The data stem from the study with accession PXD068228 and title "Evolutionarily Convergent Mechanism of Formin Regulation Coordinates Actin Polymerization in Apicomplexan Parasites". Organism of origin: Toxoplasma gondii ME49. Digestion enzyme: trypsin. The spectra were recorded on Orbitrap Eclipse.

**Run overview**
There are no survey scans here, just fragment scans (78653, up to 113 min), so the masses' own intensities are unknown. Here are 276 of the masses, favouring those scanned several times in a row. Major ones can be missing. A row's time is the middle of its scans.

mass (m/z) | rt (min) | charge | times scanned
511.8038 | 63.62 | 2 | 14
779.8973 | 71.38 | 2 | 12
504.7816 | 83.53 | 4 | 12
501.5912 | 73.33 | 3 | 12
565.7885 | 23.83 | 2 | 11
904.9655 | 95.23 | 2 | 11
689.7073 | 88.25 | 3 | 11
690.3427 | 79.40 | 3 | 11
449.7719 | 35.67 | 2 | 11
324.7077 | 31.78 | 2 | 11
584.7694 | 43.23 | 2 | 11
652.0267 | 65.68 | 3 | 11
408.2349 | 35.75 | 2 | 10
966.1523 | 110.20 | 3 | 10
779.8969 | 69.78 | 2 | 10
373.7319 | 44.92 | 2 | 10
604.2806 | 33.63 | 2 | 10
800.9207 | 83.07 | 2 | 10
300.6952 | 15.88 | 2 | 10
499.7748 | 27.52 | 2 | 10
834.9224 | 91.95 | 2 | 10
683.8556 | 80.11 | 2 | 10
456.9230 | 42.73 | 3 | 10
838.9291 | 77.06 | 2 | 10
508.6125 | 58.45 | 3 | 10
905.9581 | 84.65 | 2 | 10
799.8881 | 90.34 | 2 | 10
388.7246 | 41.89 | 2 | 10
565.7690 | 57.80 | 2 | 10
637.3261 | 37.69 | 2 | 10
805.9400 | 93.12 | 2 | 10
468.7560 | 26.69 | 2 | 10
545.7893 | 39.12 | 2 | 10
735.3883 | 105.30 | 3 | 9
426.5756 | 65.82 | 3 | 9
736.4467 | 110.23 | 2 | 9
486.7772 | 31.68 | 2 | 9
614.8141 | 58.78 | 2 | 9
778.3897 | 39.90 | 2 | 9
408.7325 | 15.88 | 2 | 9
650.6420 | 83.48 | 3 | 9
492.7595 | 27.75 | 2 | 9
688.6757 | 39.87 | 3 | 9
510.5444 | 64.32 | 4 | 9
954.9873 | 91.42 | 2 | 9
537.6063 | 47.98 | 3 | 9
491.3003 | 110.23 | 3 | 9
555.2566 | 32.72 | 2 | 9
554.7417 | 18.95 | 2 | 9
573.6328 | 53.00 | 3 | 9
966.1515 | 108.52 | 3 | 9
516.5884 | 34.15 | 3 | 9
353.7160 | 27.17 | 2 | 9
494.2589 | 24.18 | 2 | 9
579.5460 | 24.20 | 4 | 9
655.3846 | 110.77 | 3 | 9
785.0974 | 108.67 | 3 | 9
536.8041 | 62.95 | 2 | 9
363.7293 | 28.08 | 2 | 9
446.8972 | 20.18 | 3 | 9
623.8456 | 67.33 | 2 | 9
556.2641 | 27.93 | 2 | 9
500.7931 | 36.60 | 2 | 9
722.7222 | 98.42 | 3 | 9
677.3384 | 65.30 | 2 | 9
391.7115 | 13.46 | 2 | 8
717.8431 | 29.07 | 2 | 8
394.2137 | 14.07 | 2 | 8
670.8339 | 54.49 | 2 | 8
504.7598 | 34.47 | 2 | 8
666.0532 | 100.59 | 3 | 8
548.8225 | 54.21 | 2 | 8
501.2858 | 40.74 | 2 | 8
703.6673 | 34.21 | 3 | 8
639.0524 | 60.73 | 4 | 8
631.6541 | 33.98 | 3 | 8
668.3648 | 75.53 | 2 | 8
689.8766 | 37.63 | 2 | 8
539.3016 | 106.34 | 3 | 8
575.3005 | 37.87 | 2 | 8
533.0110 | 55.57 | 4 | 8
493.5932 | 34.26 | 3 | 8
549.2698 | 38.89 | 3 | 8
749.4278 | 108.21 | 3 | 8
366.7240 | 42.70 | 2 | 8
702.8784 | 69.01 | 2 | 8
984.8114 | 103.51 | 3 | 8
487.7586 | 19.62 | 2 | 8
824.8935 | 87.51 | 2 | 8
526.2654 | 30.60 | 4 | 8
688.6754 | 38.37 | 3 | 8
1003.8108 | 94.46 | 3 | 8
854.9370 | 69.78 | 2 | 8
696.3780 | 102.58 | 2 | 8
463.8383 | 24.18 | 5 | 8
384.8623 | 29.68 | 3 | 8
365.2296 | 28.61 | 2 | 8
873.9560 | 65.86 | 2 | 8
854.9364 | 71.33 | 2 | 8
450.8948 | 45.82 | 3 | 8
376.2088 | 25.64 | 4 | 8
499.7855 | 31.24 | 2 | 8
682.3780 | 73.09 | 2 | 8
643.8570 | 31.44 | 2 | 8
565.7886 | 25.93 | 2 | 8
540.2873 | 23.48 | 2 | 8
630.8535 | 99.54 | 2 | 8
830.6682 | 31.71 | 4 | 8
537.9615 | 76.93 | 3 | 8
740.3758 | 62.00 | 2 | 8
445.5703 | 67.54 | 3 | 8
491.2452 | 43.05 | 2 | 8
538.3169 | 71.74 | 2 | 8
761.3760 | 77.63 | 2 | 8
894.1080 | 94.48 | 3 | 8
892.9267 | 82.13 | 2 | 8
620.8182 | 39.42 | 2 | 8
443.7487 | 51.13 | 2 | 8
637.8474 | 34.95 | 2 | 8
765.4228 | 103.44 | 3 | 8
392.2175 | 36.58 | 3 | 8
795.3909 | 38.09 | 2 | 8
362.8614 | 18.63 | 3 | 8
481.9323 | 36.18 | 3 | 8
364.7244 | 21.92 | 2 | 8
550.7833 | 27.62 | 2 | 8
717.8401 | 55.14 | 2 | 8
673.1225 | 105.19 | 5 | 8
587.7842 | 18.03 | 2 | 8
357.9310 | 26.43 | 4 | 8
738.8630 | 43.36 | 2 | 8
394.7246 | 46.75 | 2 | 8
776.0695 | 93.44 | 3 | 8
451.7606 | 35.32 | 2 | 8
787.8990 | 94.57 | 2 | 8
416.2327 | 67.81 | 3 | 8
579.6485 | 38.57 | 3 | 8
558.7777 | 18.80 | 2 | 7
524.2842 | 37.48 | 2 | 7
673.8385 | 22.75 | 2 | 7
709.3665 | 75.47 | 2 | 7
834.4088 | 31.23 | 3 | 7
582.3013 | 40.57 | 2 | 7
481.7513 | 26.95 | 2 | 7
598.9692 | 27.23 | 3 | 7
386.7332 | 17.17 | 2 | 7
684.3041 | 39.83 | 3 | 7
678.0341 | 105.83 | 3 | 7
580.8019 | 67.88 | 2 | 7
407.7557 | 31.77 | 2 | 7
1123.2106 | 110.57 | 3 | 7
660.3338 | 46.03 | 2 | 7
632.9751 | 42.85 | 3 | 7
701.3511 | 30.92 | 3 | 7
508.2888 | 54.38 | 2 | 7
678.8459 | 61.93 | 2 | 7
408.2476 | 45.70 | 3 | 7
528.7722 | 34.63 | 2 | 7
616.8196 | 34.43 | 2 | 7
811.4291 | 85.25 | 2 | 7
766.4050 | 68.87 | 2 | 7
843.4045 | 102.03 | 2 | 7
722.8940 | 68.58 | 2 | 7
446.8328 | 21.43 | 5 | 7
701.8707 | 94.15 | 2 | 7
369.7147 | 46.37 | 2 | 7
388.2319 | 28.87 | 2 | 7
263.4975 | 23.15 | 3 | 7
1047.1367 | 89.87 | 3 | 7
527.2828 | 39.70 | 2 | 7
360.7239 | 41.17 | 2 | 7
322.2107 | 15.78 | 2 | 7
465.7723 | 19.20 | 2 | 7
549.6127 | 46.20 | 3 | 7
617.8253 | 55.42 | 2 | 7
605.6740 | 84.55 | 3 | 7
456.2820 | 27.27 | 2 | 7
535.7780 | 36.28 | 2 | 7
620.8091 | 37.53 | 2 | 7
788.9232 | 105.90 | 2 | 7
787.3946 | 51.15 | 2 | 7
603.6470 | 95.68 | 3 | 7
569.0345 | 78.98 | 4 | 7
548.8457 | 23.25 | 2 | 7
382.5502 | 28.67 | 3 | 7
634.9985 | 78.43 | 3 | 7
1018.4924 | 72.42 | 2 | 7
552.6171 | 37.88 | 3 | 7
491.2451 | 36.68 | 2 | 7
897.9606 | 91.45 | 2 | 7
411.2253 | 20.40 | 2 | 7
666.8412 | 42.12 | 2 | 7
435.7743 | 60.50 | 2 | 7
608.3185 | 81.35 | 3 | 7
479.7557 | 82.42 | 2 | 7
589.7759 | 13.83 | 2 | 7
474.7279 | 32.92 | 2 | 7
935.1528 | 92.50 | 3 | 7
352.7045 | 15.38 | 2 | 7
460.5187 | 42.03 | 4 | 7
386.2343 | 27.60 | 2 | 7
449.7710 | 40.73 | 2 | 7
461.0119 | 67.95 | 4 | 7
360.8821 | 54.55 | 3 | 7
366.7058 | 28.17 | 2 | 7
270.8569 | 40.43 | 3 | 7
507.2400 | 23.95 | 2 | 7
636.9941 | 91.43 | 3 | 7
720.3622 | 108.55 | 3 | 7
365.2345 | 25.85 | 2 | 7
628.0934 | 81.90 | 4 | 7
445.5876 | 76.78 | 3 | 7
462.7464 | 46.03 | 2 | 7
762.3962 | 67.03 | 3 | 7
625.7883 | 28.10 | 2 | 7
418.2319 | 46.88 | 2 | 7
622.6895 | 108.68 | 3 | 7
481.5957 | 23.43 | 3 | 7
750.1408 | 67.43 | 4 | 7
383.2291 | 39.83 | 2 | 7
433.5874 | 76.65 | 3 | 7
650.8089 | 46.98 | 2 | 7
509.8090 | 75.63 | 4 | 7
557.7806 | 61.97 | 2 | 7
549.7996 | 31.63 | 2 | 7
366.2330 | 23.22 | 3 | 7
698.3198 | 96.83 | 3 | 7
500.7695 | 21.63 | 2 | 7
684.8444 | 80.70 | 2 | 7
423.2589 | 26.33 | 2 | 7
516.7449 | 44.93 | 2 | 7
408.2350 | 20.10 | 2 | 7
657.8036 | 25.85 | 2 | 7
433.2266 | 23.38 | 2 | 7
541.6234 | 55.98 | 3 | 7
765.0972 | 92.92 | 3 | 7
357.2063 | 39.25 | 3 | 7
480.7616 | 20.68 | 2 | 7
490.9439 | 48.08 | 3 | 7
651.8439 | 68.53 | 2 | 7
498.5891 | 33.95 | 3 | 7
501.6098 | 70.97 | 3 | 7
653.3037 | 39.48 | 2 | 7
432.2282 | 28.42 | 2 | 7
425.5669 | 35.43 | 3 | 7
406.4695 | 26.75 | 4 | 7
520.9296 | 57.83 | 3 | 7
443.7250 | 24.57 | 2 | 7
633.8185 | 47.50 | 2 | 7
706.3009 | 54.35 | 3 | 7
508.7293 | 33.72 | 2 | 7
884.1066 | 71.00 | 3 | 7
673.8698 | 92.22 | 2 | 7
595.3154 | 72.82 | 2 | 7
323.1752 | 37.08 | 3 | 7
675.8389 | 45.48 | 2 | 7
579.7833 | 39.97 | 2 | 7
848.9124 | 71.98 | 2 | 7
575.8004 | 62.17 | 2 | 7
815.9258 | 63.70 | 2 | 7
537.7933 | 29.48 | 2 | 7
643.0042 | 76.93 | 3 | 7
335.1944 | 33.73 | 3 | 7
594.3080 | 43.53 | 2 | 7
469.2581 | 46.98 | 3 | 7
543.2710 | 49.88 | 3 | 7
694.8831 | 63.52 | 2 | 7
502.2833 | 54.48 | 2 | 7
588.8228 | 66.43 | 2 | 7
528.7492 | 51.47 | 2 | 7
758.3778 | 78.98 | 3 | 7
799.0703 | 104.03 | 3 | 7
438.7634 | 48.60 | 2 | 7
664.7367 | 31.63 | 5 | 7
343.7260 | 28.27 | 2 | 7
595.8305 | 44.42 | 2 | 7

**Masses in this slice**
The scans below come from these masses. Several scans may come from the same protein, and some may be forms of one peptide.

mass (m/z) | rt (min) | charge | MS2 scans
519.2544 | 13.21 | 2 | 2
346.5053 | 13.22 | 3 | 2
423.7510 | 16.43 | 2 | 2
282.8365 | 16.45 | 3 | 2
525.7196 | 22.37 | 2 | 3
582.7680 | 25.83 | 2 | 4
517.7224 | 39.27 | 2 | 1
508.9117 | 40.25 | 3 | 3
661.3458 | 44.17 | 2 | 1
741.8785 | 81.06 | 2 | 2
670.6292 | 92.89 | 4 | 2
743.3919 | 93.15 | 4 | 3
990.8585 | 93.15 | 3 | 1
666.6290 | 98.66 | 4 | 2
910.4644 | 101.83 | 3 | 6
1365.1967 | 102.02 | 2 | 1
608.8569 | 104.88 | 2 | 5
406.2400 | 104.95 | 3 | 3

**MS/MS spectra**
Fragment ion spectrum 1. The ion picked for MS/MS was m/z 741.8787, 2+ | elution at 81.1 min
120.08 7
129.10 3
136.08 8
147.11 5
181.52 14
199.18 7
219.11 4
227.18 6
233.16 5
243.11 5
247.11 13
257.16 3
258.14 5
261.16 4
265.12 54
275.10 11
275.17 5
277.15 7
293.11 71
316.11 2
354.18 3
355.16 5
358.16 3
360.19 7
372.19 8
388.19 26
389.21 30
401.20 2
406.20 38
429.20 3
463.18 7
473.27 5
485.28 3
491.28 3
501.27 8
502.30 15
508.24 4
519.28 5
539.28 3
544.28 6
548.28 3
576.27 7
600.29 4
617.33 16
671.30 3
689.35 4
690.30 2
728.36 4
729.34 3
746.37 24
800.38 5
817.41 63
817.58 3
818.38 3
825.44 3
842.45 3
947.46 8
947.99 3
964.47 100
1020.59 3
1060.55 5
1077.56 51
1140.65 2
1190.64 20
Peak identities: 120.08 -> imm(F); 129.10 -> y1-H2O; 136.08 -> imm(Y); 147.11 -> y1; 199.18 -> internal LL-CO; 219.11 -> internal FA; 227.18 -> internal LL; 233.16 -> internal LF-CO; 243.11 -> internal NQ; 257.16 -> y2-H2O; 258.14 -> y2-NH3; 261.16 -> internal LF; 265.12 -> a2; 275.10 -> b2-H2O; 275.17 -> y2; 277.15 -> internal YL; 293.11 -> b2; 316.11 -> internal AED; 358.16 -> internal EDI; 372.19 -> y3-NH3; 388.19 -> b3-H2O; 389.21 -> y3; 406.20 -> b3; 429.20 -> internal AEDI; 463.18 -> internal FAED; 491.28 -> a4; 501.27 -> b4-H2O; 502.30 -> y4; 519.28 -> b4; 539.28 -> y9²⁺; 617.33 -> y5; 728.36 -> y6-H2O; 729.34 -> y6-NH3; 746.37 -> y6; 800.38 -> y7-NH3; 817.41 -> y7; 947.46 -> y8-NH3; 964.47 -> y8; 1077.56 -> y9; 1190.64 -> y10
Peptide: EYLLFAEDINQK [very high]
From: Rhoptry neck protein RON3 (RON3, S8EX30)

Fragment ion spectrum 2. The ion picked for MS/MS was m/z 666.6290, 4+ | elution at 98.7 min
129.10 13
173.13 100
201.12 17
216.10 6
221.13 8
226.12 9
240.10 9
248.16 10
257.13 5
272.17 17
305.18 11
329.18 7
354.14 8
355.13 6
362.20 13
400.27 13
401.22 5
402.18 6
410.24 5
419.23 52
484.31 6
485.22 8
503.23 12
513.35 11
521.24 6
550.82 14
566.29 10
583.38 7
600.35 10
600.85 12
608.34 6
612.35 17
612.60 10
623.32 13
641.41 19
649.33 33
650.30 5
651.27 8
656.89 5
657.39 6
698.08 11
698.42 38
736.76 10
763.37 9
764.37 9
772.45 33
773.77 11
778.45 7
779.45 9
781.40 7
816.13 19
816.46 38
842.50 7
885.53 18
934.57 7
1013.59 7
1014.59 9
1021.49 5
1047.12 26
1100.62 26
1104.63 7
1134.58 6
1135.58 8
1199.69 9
Peak identities: 173.13 -> a2; 201.12 -> b2; 272.17 -> y2; 329.18 -> b3; 400.27 -> y3; 410.24 -> internal PQAI; 484.31 -> internal IKEL; 513.35 -> y4; 550.82 -> y9²⁺; 600.35 -> y10²⁺; 600.85 -> y10²⁺ 13C; 641.41 -> y5; 656.89 -> y11²⁺; 657.39 -> y11²⁺ 13C; 698.08 -> y18³⁺; 772.45 -> y6; 885.53 -> y7; 1013.59 -> y8; 1100.62 -> y9; 1199.69 -> y10
Peptide: SIQQDPQAIKELLVSQIMQIKPR [very high]
From: Rhoptry neck protein RON3 (RON3, S8EX30)

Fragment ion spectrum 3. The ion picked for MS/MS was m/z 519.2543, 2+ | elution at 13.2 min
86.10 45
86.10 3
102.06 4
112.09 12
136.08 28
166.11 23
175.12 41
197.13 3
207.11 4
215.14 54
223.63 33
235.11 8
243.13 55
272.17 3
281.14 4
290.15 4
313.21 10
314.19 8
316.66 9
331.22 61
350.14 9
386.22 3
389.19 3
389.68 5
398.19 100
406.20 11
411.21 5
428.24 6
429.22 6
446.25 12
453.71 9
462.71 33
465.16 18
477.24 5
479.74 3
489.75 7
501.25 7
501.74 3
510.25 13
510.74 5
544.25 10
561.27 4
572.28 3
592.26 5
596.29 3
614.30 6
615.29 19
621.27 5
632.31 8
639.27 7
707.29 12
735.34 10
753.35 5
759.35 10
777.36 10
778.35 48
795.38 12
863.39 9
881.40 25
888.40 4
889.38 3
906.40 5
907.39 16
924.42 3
Peak identities: 86.10 -> imm(L/I); 102.06 -> imm(E); 112.09 -> imm(R-NH3); 136.08 -> imm(Y); 175.12 -> y1; 207.11 -> internal YA-CO; 215.14 -> a2; 235.11 -> internal YA; 243.13 -> b2; 281.14 -> y4²⁺; 313.21 -> y2-H2O; 314.19 -> y2-NH3; 316.66 -> y5²⁺; 331.22 -> y2; 350.14 -> internal YAD; 389.19 -> y6-H2O²⁺; 389.68 -> y6-NH3²⁺; 398.19 -> y6²⁺; 406.20 -> b3; 428.24 -> y3-H2O; 429.22 -> y3-NH3; 446.25 -> y3; 453.71 -> y7-H2O²⁺; 462.71 -> y7²⁺; 465.16 -> internal YADD; 477.24 -> b4; 510.25 -> precursor-H2O²⁺; 510.74 -> precursor-NH3²⁺; 544.25 -> y4-NH3; 561.27 -> y4; 592.26 -> b5; 614.30 -> y5-H2O; 615.29 -> y5-NH3; 632.31 -> y5; 707.29 -> b6; 777.36 -> y6-H2O; 778.35 -> y6-NH3; 795.38 -> y6; 863.39 -> b7; 906.40 -> y7-H2O; 907.39 -> y7-NH3; 924.42 -> y7
Peptide: LEYADDRR [very high]
From: Rhoptry neck protein RON3 (RON3, S8EX30)

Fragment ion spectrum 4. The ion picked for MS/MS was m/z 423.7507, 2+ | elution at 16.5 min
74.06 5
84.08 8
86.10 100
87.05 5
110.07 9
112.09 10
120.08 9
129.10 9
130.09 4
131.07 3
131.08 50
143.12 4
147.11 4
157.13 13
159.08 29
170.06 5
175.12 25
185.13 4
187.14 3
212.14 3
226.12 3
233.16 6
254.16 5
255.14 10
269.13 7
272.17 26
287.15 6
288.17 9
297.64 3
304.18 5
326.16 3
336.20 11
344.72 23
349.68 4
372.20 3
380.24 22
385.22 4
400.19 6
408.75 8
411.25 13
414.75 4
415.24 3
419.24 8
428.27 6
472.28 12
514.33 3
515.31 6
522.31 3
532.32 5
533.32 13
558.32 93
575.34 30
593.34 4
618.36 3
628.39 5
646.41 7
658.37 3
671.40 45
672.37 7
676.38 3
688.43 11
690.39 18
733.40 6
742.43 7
Peak identities: 86.10 -> imm(L/I); 112.09 -> imm(R-NH3); 120.08 -> imm(F); 131.08 -> a2; 157.13 -> internal AI-CO; 159.08 -> b2; 175.12 -> y1; 185.13 -> internal AI; 254.16 -> y2-H2O; 255.14 -> y2-NH3; 272.17 -> y2; 288.17 -> b5²⁺; 304.18 -> internal FR; 336.20 -> y5-NH3²⁺; 344.72 -> y5²⁺; 380.24 -> y6²⁺; 411.25 -> y3-NH3; 414.75 -> precursor-H2O²⁺; 415.24 -> precursor-NH3²⁺; 428.27 -> y3; 558.32 -> y4-NH3; 575.34 -> b5; 671.40 -> y5-NH3; 672.37 -> b6; 688.43 -> y5; 742.43 -> y6-NH3
Peptide: SAIFRPR [very high]
From: Rhoptry neck protein RON3 (RON3, S8EX30)

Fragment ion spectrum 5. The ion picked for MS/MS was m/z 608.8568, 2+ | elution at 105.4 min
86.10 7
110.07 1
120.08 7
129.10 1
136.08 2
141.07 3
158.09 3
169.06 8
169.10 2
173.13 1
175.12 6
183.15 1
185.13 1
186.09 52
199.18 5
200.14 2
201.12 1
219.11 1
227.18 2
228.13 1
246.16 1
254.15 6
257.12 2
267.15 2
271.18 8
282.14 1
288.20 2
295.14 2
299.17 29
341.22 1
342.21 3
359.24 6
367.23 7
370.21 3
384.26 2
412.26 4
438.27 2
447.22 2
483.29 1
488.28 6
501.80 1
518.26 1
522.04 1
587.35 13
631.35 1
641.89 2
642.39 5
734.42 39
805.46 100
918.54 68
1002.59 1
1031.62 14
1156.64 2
Peak identities: 86.10 -> imm(L/I); 120.08 -> imm(F); 158.09 -> a2; 169.06 -> b2-NH3; 175.12 -> y1; 185.13 -> internal IA; 186.09 -> b2; 199.18 -> internal II-CO; 200.14 -> internal NI-CO; 219.11 -> internal AF; 227.18 -> internal II; 228.13 -> internal NI; 271.18 -> a3; 282.14 -> b3-NH3; 288.20 -> y2; 299.17 -> b3; 341.22 -> internal NII; 342.21 -> y3-NH3; 359.24 -> y3; 384.26 -> a4; 412.26 -> b4; 447.22 -> internal AFVE; 483.29 -> b5; 488.28 -> y4; 587.35 -> y5; 734.42 -> y6; 805.46 -> y7; 918.54 -> y8; 1031.62 -> y9
Peptide: ANIIAFVEALR [very high]
From: Rhoptry neck protein RON3 (RON3, S8EX30)

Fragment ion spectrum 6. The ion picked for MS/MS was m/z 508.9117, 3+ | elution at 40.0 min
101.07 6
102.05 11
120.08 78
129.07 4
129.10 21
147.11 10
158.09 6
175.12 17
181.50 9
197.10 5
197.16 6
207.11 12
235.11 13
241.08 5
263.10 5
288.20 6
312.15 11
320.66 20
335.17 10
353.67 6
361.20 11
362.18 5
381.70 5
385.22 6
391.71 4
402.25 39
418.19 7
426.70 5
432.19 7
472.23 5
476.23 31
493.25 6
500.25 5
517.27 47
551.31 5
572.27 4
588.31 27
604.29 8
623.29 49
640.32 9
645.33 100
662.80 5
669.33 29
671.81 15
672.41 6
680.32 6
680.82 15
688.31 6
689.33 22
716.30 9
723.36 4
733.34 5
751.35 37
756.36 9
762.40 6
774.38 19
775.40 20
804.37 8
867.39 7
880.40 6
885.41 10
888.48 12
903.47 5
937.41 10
Peak identities: 101.07 -> imm(Q); 102.05 -> imm(E); 120.08 -> imm(F); 129.07 -> internal GA; 158.09 -> y1-NH3; 175.12 -> y1; 235.11 -> internal FD-CO; 263.10 -> internal FD; 288.20 -> y2; 312.15 -> b5²⁺; 361.20 -> b3; 385.22 -> y3-NH3; 402.25 -> y3; 432.19 -> b7-NH3²⁺; 476.23 -> internal GRFD; 500.25 -> y4-NH3; 517.27 -> y4; 588.31 -> y5; 623.29 -> b5; 645.33 -> y6; 680.32 -> y12-H2O²⁺; 680.82 -> y12-NH3²⁺; 689.33 -> y12²⁺; 723.36 -> a6; 733.34 -> b6-H2O; 751.35 -> b6; 756.36 -> y7-H2O; 774.38 -> y7; 880.40 -> b7; 885.41 -> y8-NH3; 937.41 -> b8
Peptide: FGRFDQEGADNLR [very high]
From: Rhoptry neck protein RON3 (RON3, S8EX30)

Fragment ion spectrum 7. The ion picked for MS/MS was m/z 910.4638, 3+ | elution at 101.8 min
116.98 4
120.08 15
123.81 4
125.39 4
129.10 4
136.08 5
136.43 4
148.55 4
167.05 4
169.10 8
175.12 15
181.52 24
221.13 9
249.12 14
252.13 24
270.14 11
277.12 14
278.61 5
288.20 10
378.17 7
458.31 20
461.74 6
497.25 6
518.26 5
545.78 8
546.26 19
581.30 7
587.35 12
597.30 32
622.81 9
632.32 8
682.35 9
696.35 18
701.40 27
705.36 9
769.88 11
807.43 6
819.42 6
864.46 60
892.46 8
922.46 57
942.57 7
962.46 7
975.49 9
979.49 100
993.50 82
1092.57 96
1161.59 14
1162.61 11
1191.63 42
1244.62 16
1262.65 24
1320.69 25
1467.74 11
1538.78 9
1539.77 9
Peak identities: 120.08 -> imm(F); 136.08 -> imm(Y); 169.10 -> internal AP; 175.12 -> y1; 221.13 -> internal TF-CO; 249.12 -> internal TF; 252.13 -> internal PAT-H2O; 270.14 -> internal PAT; 277.12 -> internal FE; 288.20 -> y2; 378.17 -> internal TFE; 458.31 -> y4; 461.74 -> b8²⁺; 497.25 -> b9²⁺; 545.78 -> b10²⁺; 546.26 -> internal PATFE; 581.30 -> b11²⁺; 587.35 -> y5; 597.30 -> b5; 622.81 -> b12-H2O²⁺; 696.35 -> b13-H2O²⁺; 701.40 -> y6; 705.36 -> b13²⁺; 769.88 -> b14²⁺; 807.43 -> b7; 819.42 -> b15²⁺; 864.46 -> y7; 922.46 -> b8; 962.46 -> y8-NH3; 975.49 -> b9-H2O; 979.49 -> y8; 993.50 -> b9; 1092.57 -> y9; 1161.59 -> b11; 1191.63 -> y10; 1244.62 -> b12-H2O; 1262.65 -> b12; 1320.69 -> y11; 1467.74 -> y12
Peptide: EVRPDPLDAPATFEVLDYNEGILR [very high]
From: Rhoptry neck protein RON3 (RON3, S8EX30)

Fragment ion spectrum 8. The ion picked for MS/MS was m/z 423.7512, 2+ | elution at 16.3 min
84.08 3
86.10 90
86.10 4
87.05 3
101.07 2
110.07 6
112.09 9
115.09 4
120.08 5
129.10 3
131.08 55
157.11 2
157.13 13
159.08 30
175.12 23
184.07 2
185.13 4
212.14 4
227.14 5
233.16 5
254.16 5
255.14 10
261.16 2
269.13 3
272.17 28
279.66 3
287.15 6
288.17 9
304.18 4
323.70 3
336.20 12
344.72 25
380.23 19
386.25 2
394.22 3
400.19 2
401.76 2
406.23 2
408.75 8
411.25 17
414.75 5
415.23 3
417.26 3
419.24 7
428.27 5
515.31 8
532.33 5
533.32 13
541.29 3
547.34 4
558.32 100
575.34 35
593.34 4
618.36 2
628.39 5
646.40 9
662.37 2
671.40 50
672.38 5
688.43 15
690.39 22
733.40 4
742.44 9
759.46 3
The same precursor as scan 4 and at about the same time. The peaks in common include that scan's b2, b6, y1, y2, y3, y5, y5²⁺ and y6²⁺.
Peak identities: 86.10 -> imm(L/I); 112.09 -> imm(R-NH3); 120.08 -> imm(F); 131.08 -> a2; 157.11 -> y1-H2O; 157.13 -> internal AI-CO; 159.08 -> b2; 175.12 -> y1; 185.13 -> internal AI; 233.16 -> internal IF-CO; 254.16 -> y2-H2O; 255.14 -> y2-NH3; 261.16 -> internal IF; 272.17 -> y2; 304.18 -> internal FR; 336.20 -> y5-NH3²⁺; 344.72 -> y5²⁺; 380.23 -> y6²⁺; 411.25 -> y3-NH3; 414.75 -> precursor-H2O²⁺; 415.23 -> precursor-NH3²⁺; 417.26 -> internal IFR; 428.27 -> y3; 558.32 -> y4-NH3; 671.40 -> y5-NH3; 672.38 -> b6; 688.43 -> y5; 742.44 -> y6-NH3; 759.46 -> y6
Peptide: SAIFRPR [very high]
From: Rhoptry neck protein RON3 (RON3, S8EX30)

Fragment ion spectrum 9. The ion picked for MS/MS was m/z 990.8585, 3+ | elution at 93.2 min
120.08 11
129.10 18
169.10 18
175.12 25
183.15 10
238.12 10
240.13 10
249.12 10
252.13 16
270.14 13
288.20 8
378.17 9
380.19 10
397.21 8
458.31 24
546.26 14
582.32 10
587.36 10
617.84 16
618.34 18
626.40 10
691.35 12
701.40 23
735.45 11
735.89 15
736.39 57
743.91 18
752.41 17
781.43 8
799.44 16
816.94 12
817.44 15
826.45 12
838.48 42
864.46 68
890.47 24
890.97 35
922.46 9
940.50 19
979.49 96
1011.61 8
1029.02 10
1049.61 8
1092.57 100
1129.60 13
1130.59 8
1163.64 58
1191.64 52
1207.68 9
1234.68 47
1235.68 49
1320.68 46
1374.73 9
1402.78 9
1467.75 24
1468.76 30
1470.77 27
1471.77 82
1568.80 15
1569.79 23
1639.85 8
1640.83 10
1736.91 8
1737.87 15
Compared with scan 7, this peptide measures about 241.18 Da heavier. Recurring here: scan 7's y5, y6, y7, y8, y9, y10, y11 and y12. Shifted by that mass, divided by the ion's charge: scan 7's b5 to 838.48 (b7 here), b8 to 1163.64 (b10 here), b8²⁺ to 582.32 (b10²⁺ here), b9 to 1234.68 (b11 here), b9²⁺ to 617.84 (b11²⁺ here).
Peak identities: 120.08 -> imm(F); 169.10 -> internal AP; 175.12 -> y1; 240.13 -> internal APA; 249.12 -> internal TF; 252.13 -> internal PAT-H2O; 270.14 -> internal PAT; 288.20 -> y2; 378.17 -> internal TFE; 397.21 -> internal PLDA; 458.31 -> y4; 546.26 -> internal PATFE; 582.32 -> b10²⁺; 587.36 -> y5; 617.84 -> b11²⁺; 618.34 -> b11²⁺ 13C; 626.40 -> b5; 701.40 -> y6; 752.41 -> b14²⁺; 816.94 -> b15-H2O²⁺; 817.44 -> b15-H2O²⁺ 13C; 838.48 -> b7; 864.46 -> y7; 890.47 -> b16²⁺; 890.97 -> b16²⁺ 13C; 979.49 -> y8; 1092.57 -> y9; 1163.64 -> b10; 1191.64 -> y10; 1234.68 -> b11; 1235.68 -> b11 13C; 1320.68 -> y11; 1402.78 -> b13; 1467.75 -> y12; 1468.76 -> y12 13C; 1568.80 -> y13; 1569.79 -> y13 13C; 1639.85 -> y14
Peptide: IKEVRPDPLDAPATFEVLDYNEGILR [very high]
From: Rhoptry neck protein RON3 (RON3, S8EX30)

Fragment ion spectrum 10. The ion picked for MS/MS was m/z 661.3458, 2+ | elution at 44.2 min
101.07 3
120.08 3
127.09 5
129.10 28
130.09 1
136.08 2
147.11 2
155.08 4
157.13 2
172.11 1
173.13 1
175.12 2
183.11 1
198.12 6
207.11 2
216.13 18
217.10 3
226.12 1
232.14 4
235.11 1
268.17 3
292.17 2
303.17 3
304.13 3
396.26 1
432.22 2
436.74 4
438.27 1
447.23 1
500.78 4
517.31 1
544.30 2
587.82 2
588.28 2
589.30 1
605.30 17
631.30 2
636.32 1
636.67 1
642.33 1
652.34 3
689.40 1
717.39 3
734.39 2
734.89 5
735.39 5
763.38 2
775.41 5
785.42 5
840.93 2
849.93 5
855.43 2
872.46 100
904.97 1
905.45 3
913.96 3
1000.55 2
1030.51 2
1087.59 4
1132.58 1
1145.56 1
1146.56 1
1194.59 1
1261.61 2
Peak identities: 120.08 -> imm(F); 127.09 -> internal PG-CO; 155.08 -> internal PG; 175.12 -> y1; 198.12 -> internal SK-H2O; 207.11 -> a2; 216.13 -> internal SK; 217.10 -> b2-H2O; 232.14 -> y2; 235.11 -> b2; 268.17 -> internal PGI; 303.17 -> internal SSK; 304.13 -> b3-H2O; 396.26 -> internal KPGI; 432.22 -> b4-H2O; 436.74 -> y8²⁺; 500.78 -> y9²⁺; 544.30 -> y10²⁺; 587.82 -> y11²⁺; 588.28 -> y5-NH3; 605.30 -> y5; 652.34 -> precursor-H2O²⁺; 717.39 -> b7; 775.41 -> y7; 855.43 -> y8-NH3; 872.46 -> y8; 1000.55 -> y9; 1087.59 -> y10
Peptide: FSSKPGIPFEGR [high]
From: Rhoptry neck protein RON3 (RON3, S8EX30)

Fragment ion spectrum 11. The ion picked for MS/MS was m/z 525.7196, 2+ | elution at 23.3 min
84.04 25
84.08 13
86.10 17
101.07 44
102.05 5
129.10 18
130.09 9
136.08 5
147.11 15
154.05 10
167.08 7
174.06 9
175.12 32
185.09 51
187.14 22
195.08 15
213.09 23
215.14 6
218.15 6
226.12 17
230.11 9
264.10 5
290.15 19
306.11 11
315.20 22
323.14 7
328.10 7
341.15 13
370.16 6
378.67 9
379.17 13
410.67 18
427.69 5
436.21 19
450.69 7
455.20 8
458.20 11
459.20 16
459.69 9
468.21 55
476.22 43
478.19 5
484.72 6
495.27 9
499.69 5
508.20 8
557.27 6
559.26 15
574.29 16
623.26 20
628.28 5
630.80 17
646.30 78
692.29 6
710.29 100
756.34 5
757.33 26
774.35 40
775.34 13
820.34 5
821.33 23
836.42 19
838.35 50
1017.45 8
Peak identities: 84.04 -> imm(Q-NH3); 101.07 -> imm(Q); 175.12 -> y1; 185.09 -> a2; 195.08 -> b2-H2O; 213.09 -> b2; 226.12 -> internal PQ; 290.15 -> y2; 323.14 -> b3-H2O; 341.15 -> b3; 410.67 -> y6-H2O²⁺; 436.21 -> y7-CH4SO²⁺; 459.20 -> y3-NH3; 459.69 -> y7-NH3²⁺; 468.21 -> y7²⁺; 476.22 -> y3; 559.26 -> y4-CH4SO; 623.26 -> y4; 646.30 -> y5-CH4SO; 692.29 -> y5-H2O; 710.29 -> y5; 774.35 -> y6-CH4SO; 820.34 -> y6-H2O; 821.33 -> y6-NH3; 838.35 -> y6
Peptide: DPQSM[Oxidation]WDR [very high]
From: Rhoptry neck protein RON3 (RON3, S8EX30)

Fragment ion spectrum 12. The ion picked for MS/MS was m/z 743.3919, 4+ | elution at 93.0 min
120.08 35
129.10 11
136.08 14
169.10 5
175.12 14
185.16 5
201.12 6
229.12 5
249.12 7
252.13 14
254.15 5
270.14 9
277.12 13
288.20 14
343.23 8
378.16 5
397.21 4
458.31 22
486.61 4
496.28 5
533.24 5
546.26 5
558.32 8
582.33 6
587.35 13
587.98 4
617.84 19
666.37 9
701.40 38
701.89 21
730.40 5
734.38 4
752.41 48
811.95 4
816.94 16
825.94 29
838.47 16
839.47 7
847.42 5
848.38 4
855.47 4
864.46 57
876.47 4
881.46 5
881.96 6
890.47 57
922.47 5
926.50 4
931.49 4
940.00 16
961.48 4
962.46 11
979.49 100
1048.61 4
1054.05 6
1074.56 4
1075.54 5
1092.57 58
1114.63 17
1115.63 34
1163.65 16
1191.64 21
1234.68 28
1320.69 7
The same neutral mass as scan 9, at another charge and at about the same time. Shared peaks include scan 9's y4, y5, y6, y7, y8, y9, y10 and y11.
Peak identities: 120.08 -> imm(F); 136.08 -> imm(Y); 169.10 -> internal AP; 175.12 -> y1; 201.12 -> internal EV-CO; 229.12 -> internal EV; 249.12 -> internal TF; 252.13 -> internal PAT-H2O; 270.14 -> internal PAT; 277.12 -> internal FE; 288.20 -> y2; 343.23 -> a3; 378.16 -> internal TFE; 458.31 -> y4; 546.26 -> internal PATFE; 582.33 -> b10²⁺; 587.35 -> y5; 617.84 -> b11²⁺; 666.37 -> b12²⁺; 701.40 -> y6; 701.89 -> b13²⁺; 734.38 -> y12²⁺; 752.41 -> b14²⁺; 816.94 -> b15-H2O²⁺; 825.94 -> b15²⁺; 838.47 -> b7; 847.42 -> y7-NH3; 864.46 -> y7; 881.46 -> b16-H2O²⁺; 881.96 -> b16-NH3²⁺; 890.47 -> b16²⁺; 931.49 -> b17-NH3²⁺; 940.00 -> b17²⁺; 961.48 -> y8-H2O; 962.46 -> y8-NH3; 979.49 -> y8; 1048.61 -> b9; 1054.05 -> b19²⁺; 1074.56 -> y9-H2O; 1075.54 -> y9-NH3; 1092.57 -> y9; 1163.65 -> b10; 1191.64 -> y10; 1234.68 -> b11; 1320.69 -> y11
Peptide: IKEVRPDPLDAPATFEVLDYNEGILR [very high]
From: Rhoptry neck protein RON3 (RON3, S8EX30)

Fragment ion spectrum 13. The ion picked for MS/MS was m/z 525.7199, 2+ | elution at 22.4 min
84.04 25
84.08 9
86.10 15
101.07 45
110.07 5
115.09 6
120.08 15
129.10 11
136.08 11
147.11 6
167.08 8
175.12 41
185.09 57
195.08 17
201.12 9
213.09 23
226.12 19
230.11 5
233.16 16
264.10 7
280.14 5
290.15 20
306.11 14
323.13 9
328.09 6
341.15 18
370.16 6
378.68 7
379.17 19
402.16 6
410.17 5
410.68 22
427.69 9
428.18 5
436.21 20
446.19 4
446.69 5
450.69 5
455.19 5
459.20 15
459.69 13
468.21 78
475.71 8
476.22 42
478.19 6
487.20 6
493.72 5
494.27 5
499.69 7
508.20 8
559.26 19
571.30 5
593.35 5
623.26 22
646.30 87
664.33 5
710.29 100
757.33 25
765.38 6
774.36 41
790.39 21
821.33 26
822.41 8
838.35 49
Same precursor as scan 11. The peaks in common include scan 11's b3, y1, y2, y3, y4, y5, y6 and y7²⁺.
Peak identities: 84.04 -> imm(Q-NH3); 101.07 -> imm(Q); 175.12 -> y1; 185.09 -> a2; 195.08 -> b2-H2O; 213.09 -> b2; 226.12 -> internal PQ; 290.15 -> y2; 323.13 -> b3-H2O; 341.15 -> b3; 410.17 -> b4-H2O; 410.68 -> y6-H2O²⁺; 428.18 -> b4; 436.21 -> y7-CH4SO²⁺; 459.20 -> y3-NH3; 459.69 -> y7-NH3²⁺; 468.21 -> y7²⁺; 476.22 -> y3; 559.26 -> y4-CH4SO; 623.26 -> y4; 646.30 -> y5-CH4SO; 710.29 -> y5; 774.36 -> y6-CH4SO; 821.33 -> y6-NH3; 838.35 -> y6
Peptide: DPQSM[Oxidation]WDR [very high]
From: Rhoptry neck protein RON3 (RON3, S8EX30)

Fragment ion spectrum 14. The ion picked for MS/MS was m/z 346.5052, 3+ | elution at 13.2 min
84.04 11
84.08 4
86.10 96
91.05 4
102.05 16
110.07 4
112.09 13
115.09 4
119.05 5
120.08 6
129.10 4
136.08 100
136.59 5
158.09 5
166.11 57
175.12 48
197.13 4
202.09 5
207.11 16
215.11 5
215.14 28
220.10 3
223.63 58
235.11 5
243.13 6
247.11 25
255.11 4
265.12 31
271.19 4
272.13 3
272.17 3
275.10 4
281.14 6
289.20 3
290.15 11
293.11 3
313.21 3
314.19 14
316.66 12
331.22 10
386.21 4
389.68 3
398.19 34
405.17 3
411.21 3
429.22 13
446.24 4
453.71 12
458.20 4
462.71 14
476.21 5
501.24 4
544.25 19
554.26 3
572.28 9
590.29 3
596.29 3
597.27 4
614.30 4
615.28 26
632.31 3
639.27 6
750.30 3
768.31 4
The same neutral mass as scan 3, at another charge and at about the same time. The peaks in common include that scan's b2, y1, y2, y4²⁺, y5, y5²⁺, y6²⁺ and y7²⁺.
Peak identities: 84.04 -> imm(E-H2O); 86.10 -> imm(L/I); 102.05 -> imm(E); 112.09 -> imm(R-NH3); 136.08 -> imm(Y); 158.09 -> y1-NH3; 166.11 -> y2²⁺; 175.12 -> y1; 207.11 -> internal YA-CO; 215.11 -> y3-NH3²⁺; 215.14 -> a2; 223.63 -> y3²⁺; 235.11 -> internal YA; 243.13 -> b2; 265.12 -> internal EY-CO; 272.13 -> y4-H2O²⁺; 275.10 -> internal EY-H2O; 281.14 -> y4²⁺; 293.11 -> internal EY; 313.21 -> y2-H2O; 314.19 -> y2-NH3; 316.66 -> y5²⁺; 331.22 -> y2; 389.68 -> y6-NH3²⁺; 398.19 -> y6²⁺; 429.22 -> y3-NH3; 453.71 -> y7-H2O²⁺; 458.20 -> internal ADDR; 462.71 -> y7²⁺; 544.25 -> y4-NH3; 614.30 -> y5-H2O; 615.28 -> y5-NH3; 632.31 -> y5
Peptide: LEYADDRR [very high]
From: Rhoptry neck protein RON3 (RON3, S8EX30)

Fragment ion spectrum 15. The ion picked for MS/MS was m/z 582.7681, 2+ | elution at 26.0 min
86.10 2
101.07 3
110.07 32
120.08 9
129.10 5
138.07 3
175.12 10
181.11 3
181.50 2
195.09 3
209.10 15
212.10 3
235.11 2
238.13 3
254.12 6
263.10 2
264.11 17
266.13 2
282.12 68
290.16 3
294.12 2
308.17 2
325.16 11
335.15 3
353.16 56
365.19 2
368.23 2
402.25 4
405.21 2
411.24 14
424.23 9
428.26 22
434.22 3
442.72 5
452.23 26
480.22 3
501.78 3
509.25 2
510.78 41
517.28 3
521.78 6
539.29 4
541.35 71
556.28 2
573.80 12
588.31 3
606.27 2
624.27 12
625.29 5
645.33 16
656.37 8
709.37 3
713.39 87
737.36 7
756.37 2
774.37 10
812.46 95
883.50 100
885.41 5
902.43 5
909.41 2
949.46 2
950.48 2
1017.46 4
Relative to scan 6, the neutral mass is about 360.19 Da lighter. Recurring here: that scan's y1, y3, y4, y5, y6 and y7. Shifted by that mass: that scan's b5 to 263.10 (b2 here).
Peak identities: 86.10 -> imm(L/I); 101.07 -> imm(Q); 120.08 -> imm(F); 175.12 -> y1; 235.11 -> a2; 263.10 -> b2; 402.25 -> y3; 442.72 -> y8-H2O²⁺; 517.28 -> y4; 588.31 -> y5; 645.33 -> y6; 756.37 -> y7-H2O; 774.37 -> y7; 885.41 -> y8-NH3; 902.43 -> y8; 1017.46 -> y9
Peptide: FDQEGADNLR [high]
From: Rhoptry neck protein RON3 (RON3, S8EX30)

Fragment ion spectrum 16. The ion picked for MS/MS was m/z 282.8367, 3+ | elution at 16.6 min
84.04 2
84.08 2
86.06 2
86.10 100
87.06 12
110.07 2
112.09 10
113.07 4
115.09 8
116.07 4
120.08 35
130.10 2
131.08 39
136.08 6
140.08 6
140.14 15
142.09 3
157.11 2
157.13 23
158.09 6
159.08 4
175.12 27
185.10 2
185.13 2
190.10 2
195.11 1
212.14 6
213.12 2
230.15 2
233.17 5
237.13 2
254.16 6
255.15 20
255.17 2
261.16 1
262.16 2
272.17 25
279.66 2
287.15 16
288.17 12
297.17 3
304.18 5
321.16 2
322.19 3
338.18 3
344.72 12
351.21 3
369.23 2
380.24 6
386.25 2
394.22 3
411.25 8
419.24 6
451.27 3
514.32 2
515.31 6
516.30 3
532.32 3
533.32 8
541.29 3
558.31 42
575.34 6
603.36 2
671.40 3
Same neutral mass as scan 8, at another charge and at about the same time. Recurring here: that scan's b2, y1, y2, y5²⁺ and y6²⁺.
Peak identities: 86.10 -> imm(L/I); 112.09 -> imm(R-NH3); 120.08 -> imm(F); 131.08 -> a2; 157.11 -> y1-H2O; 157.13 -> internal AI-CO; 158.09 -> y1-NH3; 159.08 -> b2; 175.12 -> y1; 185.13 -> internal AI; 233.17 -> internal IF-CO; 254.16 -> y2-H2O; 255.15 -> y2-NH3; 261.16 -> internal IF; 272.17 -> y2; 279.66 -> y4-NH3²⁺; 288.17 -> y4²⁺; 304.18 -> internal FR; 344.72 -> y5²⁺; 380.24 -> y6²⁺; 411.25 -> y3-NH3; 558.31 -> y4-NH3; 575.34 -> y4; 671.40 -> y5-NH3
Peptide: SAIFRPR [very high]
From: Rhoptry neck protein RON3 (RON3, S8EX30)

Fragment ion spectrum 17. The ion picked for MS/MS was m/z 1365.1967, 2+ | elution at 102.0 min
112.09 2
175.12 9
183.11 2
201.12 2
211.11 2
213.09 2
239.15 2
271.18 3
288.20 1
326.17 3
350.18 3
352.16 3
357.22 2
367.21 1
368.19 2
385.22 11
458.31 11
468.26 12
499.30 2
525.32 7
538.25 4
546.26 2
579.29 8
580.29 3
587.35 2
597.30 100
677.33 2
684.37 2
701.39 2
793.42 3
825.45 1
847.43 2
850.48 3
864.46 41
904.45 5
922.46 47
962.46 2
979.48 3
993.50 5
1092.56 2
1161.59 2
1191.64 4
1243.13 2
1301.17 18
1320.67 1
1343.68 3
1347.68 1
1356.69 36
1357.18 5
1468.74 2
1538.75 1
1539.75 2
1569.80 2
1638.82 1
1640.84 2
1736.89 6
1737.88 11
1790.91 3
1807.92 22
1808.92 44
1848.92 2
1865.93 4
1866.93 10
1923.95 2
Same neutral mass as scan 7, at another charge and at about the same time. Recurring here: that scan's y4, y5, y6, y7, y8, y9, y10 and y11.
Peak identities: 112.09 -> imm(R-NH3); 175.12 -> y1; 201.12 -> a2; 211.11 -> b2-H2O; 213.09 -> internal PD; 271.18 -> y2-NH3; 288.20 -> y2; 326.17 -> internal DPL; 357.22 -> a3; 367.21 -> b3-H2O; 368.19 -> b3-NH3; 385.22 -> b3; 458.31 -> y4; 468.26 -> internal VRPD; 538.25 -> internal PDPLD; 546.26 -> internal PATFE; 579.29 -> b5-H2O; 587.35 -> y5; 597.30 -> b5; 677.33 -> b6-NH3; 684.37 -> y6-NH3; 701.39 -> y6; 847.43 -> y7-NH3; 864.46 -> y7; 922.46 -> b8; 962.46 -> y8-NH3; 979.48 -> y8; 993.50 -> b9; 1092.56 -> y9; 1161.59 -> b11; 1191.64 -> y10; 1320.67 -> y11; 1356.69 -> precursor-NH3²⁺; 1538.75 -> b14; 1539.75 -> b14 13C; 1736.89 -> y15; 1737.88 -> y15 13C; 1790.91 -> y16-NH3; 1807.92 -> y16; 1808.92 -> y16 13C; 1865.93 -> b17
Peptide: EVRPDPLDAPATFEVLDYNEGILR [very high]
From: Rhoptry neck protein RON3 (RON3, S8EX30)

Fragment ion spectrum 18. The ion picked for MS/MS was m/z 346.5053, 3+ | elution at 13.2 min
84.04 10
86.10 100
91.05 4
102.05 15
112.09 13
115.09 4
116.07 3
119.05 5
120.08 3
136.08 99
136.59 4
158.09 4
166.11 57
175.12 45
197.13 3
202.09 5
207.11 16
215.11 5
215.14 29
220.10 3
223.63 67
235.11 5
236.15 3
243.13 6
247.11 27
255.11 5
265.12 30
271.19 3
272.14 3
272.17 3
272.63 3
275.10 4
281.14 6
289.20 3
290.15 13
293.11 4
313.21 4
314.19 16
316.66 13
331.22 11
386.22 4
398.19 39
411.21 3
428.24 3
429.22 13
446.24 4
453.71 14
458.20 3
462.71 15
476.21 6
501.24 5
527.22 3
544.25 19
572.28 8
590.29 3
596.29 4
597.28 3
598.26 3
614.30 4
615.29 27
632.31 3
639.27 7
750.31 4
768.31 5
The same neutral mass as scan 3, at another charge and at about the same time. The peaks in common include scan 3's y1, y2, y3, y4²⁺, y5, y5²⁺, y6²⁺ and y7²⁺.
Peak identities: 84.04 -> imm(E-H2O); 86.10 -> imm(L/I); 102.05 -> imm(E); 112.09 -> imm(R-NH3); 136.08 -> imm(Y); 158.09 -> y1-NH3; 166.11 -> y2²⁺; 175.12 -> y1; 207.11 -> internal YA-CO; 215.11 -> y3-NH3²⁺; 215.14 -> a2; 223.63 -> y3²⁺; 235.11 -> internal YA; 243.13 -> b2; 265.12 -> internal EY-CO; 272.14 -> y4-H2O²⁺; 272.63 -> y4-NH3²⁺; 275.10 -> internal EY-H2O; 281.14 -> y4²⁺; 293.11 -> internal EY; 313.21 -> y2-H2O; 314.19 -> y2-NH3; 316.66 -> y5²⁺; 331.22 -> y2; 398.19 -> y6²⁺; 428.24 -> y3-H2O; 429.22 -> y3-NH3; 446.24 -> y3; 453.71 -> y7-H2O²⁺; 458.20 -> internal ADDR; 462.71 -> y7²⁺; 544.25 -> y4-NH3; 614.30 -> y5-H2O; 615.29 -> y5-NH3; 632.31 -> y5
Peptide: LEYADDRR [very high]
From: Rhoptry neck protein RON3 (RON3, S8EX30)

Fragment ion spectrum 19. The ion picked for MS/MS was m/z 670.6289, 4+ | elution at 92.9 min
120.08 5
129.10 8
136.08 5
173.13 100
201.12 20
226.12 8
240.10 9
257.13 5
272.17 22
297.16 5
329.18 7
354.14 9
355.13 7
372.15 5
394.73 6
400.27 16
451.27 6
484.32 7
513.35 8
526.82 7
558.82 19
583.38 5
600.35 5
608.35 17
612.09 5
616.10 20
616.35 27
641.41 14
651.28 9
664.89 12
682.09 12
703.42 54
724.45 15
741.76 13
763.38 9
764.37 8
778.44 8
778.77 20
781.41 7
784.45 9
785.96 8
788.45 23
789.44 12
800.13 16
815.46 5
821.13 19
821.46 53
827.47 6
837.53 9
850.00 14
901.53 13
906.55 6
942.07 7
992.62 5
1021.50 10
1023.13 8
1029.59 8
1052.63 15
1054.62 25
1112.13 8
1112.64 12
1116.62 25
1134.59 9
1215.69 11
Relative to scan 2, this peptide measures about 16.00 Da heavier. Shared peaks include scan 2's b2, b3, y2, y3, y4 and y5. Moved by the same mass, divided by the ion's charge: that scan's y6 to 788.45, y7 to 901.53, y8 to 1029.59, y9 to 1116.62, y9²⁺ to 558.82.
Peak identities: 173.13 -> a2; 201.12 -> b2; 226.12 -> internal PQ; 257.13 -> internal QQ; 272.17 -> y2; 297.16 -> internal PQA; 329.18 -> b3; 372.15 -> internal QQD; 394.73 -> y6²⁺; 400.27 -> y3; 451.27 -> y7²⁺; 484.32 -> internal IKEL; 513.35 -> y4; 526.82 -> y9-CH4SO²⁺; 558.82 -> y9²⁺; 608.35 -> y10²⁺; 641.41 -> y5; 664.89 -> y11²⁺; 703.42 -> y18³⁺; 724.45 -> y6-CH4SO; 741.76 -> y19³⁺; 784.45 -> y20³⁺; 785.96 -> y13²⁺; 788.45 -> y6; 837.53 -> y7-CH4SO; 850.00 -> y14²⁺; 901.53 -> y7; 906.55 -> y15²⁺; 942.07 -> y16²⁺; 1029.59 -> y8; 1052.63 -> y9-CH4SO; 1054.62 -> y18²⁺; 1112.13 -> y19²⁺; 1112.64 -> y19²⁺ 13C; 1116.62 -> y9; 1215.69 -> y10
Peptide: SIQQDPQAIKELLVSQIM[Oxidation]QIKPR [very high]
From: Rhoptry neck protein RON3 (RON3, S8EX30)

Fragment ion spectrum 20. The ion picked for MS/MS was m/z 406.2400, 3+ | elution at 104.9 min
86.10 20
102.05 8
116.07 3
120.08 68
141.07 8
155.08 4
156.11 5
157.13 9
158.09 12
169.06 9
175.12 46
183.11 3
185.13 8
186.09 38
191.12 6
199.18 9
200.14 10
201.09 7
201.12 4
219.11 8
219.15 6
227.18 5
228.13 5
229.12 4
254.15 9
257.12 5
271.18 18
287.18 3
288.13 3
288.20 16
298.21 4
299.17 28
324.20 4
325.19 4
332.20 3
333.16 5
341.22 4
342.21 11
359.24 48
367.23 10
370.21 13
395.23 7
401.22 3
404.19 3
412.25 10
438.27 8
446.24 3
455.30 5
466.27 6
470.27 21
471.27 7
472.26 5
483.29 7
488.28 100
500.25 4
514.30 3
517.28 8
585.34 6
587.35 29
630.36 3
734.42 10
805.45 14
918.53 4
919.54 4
Same neutral mass as scan 5, at another charge. The peaks in common include scan 5's y1, y2, y3, y4, y5, y6, y7 and y8.
Peak identities: 86.10 -> imm(L/I); 102.05 -> imm(E); 120.08 -> imm(F); 157.13 -> internal IA-CO; 158.09 -> a2; 169.06 -> b2-NH3; 175.12 -> y1; 185.13 -> internal IA; 186.09 -> b2; 191.12 -> internal AF-CO; 199.18 -> internal II-CO; 200.14 -> internal NI-CO; 201.09 -> internal EA; 201.12 -> internal VE-CO; 219.11 -> internal AF; 227.18 -> internal II; 228.13 -> internal NI; 229.12 -> internal VE; 271.18 -> a3; 288.20 -> y2; 298.21 -> internal IIA; 299.17 -> b3; 332.20 -> internal IAF; 341.22 -> internal NII; 342.21 -> y3-NH3; 359.24 -> y3; 395.23 -> b4-NH3; 412.25 -> b4; 455.30 -> a5; 466.27 -> b5-NH3; 470.27 -> y4-H2O; 483.29 -> b5; 488.28 -> y4; 587.35 -> y5; 630.36 -> b6; 734.42 -> y6; 805.45 -> y7; 918.53 -> y8; 919.54 -> y8 13C
Peptide: ANIIAFVEALR [very high]
From: Rhoptry neck protein RON3 (RON3, S8EX30)

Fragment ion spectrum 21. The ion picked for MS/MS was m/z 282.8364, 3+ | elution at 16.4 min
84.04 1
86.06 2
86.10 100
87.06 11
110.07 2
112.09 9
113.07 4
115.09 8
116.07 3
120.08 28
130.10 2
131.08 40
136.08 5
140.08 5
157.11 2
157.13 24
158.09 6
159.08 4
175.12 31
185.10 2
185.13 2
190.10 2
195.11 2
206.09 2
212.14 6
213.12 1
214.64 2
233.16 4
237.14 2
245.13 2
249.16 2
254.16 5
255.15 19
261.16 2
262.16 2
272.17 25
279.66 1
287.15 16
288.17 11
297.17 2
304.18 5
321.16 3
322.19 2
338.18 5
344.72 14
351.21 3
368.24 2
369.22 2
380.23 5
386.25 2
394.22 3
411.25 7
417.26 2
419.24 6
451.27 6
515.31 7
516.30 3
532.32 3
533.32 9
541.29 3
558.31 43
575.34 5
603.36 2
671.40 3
Same neutral mass as scan 8, at another charge and at about the same time. Recurring here: scan 8's b2, y1, y2, y5²⁺ and y6²⁺.
Peak identities: 86.10 -> imm(L/I); 112.09 -> imm(R-NH3); 120.08 -> imm(F); 131.08 -> a2; 157.11 -> y1-H2O; 157.13 -> internal AI-CO; 158.09 -> y1-NH3; 159.08 -> b2; 175.12 -> y1; 185.13 -> internal AI; 214.64 -> y3²⁺; 233.16 -> internal IF-CO; 254.16 -> y2-H2O; 255.15 -> y2-NH3; 261.16 -> internal IF; 272.17 -> y2; 304.18 -> internal FR; 344.72 -> y5²⁺; 380.23 -> y6²⁺; 411.25 -> y3-NH3; 417.26 -> internal IFR; 671.40 -> y5-NH3
Peptide: SAIFRPR [very high]
From: Rhoptry neck protein RON3 (RON3, S8EX30)

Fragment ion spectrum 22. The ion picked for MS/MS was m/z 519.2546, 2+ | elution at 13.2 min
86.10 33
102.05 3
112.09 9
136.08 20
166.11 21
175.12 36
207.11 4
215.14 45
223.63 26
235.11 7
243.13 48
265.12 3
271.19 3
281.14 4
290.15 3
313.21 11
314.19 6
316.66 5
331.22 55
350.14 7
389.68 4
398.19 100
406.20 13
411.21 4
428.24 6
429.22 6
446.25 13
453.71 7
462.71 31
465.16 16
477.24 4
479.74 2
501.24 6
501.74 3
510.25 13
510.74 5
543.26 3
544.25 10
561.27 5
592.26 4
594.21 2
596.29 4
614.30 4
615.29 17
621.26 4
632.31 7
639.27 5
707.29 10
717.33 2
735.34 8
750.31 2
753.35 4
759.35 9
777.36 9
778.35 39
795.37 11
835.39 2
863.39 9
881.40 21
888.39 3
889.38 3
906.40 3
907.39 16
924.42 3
Same neutral mass as scan 18, at another charge and at about the same time. Shared peaks include scan 18's y1, y2, y3, y4²⁺, y5, y5²⁺, y6²⁺ and y7²⁺.
Peak identities: 86.10 -> imm(L/I); 102.05 -> imm(E); 112.09 -> imm(R-NH3); 136.08 -> imm(Y); 175.12 -> y1; 207.11 -> internal YA-CO; 215.14 -> a2; 235.11 -> internal YA; 243.13 -> b2; 281.14 -> y4²⁺; 313.21 -> y2-H2O; 314.19 -> y2-NH3; 316.66 -> y5²⁺; 331.22 -> y2; 350.14 -> internal YAD; 389.68 -> y6-NH3²⁺; 398.19 -> y6²⁺; 406.20 -> b3; 428.24 -> y3-H2O; 429.22 -> y3-NH3; 446.25 -> y3; 453.71 -> y7-H2O²⁺; 462.71 -> y7²⁺; 465.16 -> internal YADD; 477.24 -> b4; 510.25 -> precursor-H2O²⁺; 510.74 -> precursor-NH3²⁺; 543.26 -> y4-H2O; 544.25 -> y4-NH3; 561.27 -> y4; 592.26 -> b5; 614.30 -> y5-H2O; 615.29 -> y5-NH3; 632.31 -> y5; 707.29 -> b6; 777.36 -> y6-H2O; 778.35 -> y6-NH3; 795.37 -> y6; 835.39 -> a7; 863.39 -> b7; 906.40 -> y7-H2O; 907.39 -> y7-NH3; 924.42 -> y7
Peptide: LEYADDRR [very high]
From: Rhoptry neck protein RON3 (RON3, S8EX30)

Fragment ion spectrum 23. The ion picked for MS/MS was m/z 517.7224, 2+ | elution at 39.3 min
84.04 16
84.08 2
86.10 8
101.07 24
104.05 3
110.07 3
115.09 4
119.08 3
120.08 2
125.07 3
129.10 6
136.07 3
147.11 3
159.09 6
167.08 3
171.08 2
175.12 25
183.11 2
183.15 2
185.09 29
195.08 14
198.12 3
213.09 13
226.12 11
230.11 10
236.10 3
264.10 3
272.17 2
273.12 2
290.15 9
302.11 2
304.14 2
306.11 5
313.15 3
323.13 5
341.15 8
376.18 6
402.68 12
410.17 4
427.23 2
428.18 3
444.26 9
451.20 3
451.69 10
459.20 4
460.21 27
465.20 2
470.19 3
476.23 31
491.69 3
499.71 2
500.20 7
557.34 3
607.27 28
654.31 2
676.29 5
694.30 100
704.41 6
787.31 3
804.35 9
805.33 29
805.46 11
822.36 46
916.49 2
Against scan 11, the neutral mass is about 15.99 Da lighter. Shared peaks include scan 11's b2, b3, y1, y2 and y3. Shifted by that mass, divided by the ion's charge: that scan's y4 to 607.27, y5 to 694.30, y6 to 822.36, y7²⁺ to 460.21.
Peak identities: 84.04 -> imm(Q-NH3); 101.07 -> imm(Q); 104.05 -> imm(M); 159.09 -> imm(W); 175.12 -> y1; 185.09 -> a2; 195.08 -> b2-H2O; 198.12 -> internal PQ-CO; 213.09 -> b2; 226.12 -> internal PQ; 273.12 -> y2-NH3; 290.15 -> y2; 302.11 -> internal WD; 304.14 -> y4²⁺; 313.15 -> a3; 323.13 -> b3-H2O; 341.15 -> b3; 402.68 -> y6-H2O²⁺; 410.17 -> b4-H2O; 428.18 -> b4; 451.20 -> y7-H2O²⁺; 451.69 -> y7-NH3²⁺; 459.20 -> y3-NH3; 460.21 -> y7²⁺; 476.23 -> y3; 607.27 -> y4; 676.29 -> y5-H2O; 694.30 -> y5; 804.35 -> y6-H2O; 805.33 -> y6-NH3; 822.36 -> y6
Peptide: DPQSMWDR [very high]
From: Rhoptry neck protein RON3 (RON3, S8EX30)

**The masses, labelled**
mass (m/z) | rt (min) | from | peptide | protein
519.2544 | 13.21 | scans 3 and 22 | LEYADDRR | RON3
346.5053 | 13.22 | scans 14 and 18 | LEYADDRR | RON3
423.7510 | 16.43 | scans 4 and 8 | SAIFRPR | RON3
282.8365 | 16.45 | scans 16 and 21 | SAIFRPR | RON3
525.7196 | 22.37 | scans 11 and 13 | DPQSM[Oxidation]WDR | RON3
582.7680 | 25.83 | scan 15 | FDQEGADNLR | RON3
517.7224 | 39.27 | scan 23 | DPQSMWDR | RON3
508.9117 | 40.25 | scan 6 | FGRFDQEGADNLR | RON3
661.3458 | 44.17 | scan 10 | FSSKPGIPFEGR | RON3
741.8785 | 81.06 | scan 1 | EYLLFAEDINQK | RON3
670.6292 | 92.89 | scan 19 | SIQQDPQAIKELLVSQIM[Oxidation]QIKPR | RON3
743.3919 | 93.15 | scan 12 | IKEVRPDPLDAPATFEVLDYNEGILR | RON3
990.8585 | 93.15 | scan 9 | IKEVRPDPLDAPATFEVLDYNEGILR | RON3
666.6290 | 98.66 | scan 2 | SIQQDPQAIKELLVSQIMQIKPR | RON3
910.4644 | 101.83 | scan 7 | EVRPDPLDAPATFEVLDYNEGILR | RON3
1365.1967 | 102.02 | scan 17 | EVRPDPLDAPATFEVLDYNEGILR | RON3
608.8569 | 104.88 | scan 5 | ANIIAFVEALR | RON3
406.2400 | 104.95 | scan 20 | ANIIAFVEALR | RON3

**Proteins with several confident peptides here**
- Scans 1, 2, 3, 4, 5, 6, 7, 8, 9, 10, 11, 12, 13, 14, 15, 16, 17, 18, 19, 20, 21, 22 and 23: 11 peptides of Rhoptry neck protein RON3 (RON3, S8EX30). These scans cover residues 748-770, 779-791, 799-859 and 863-885 of its 1958 residues.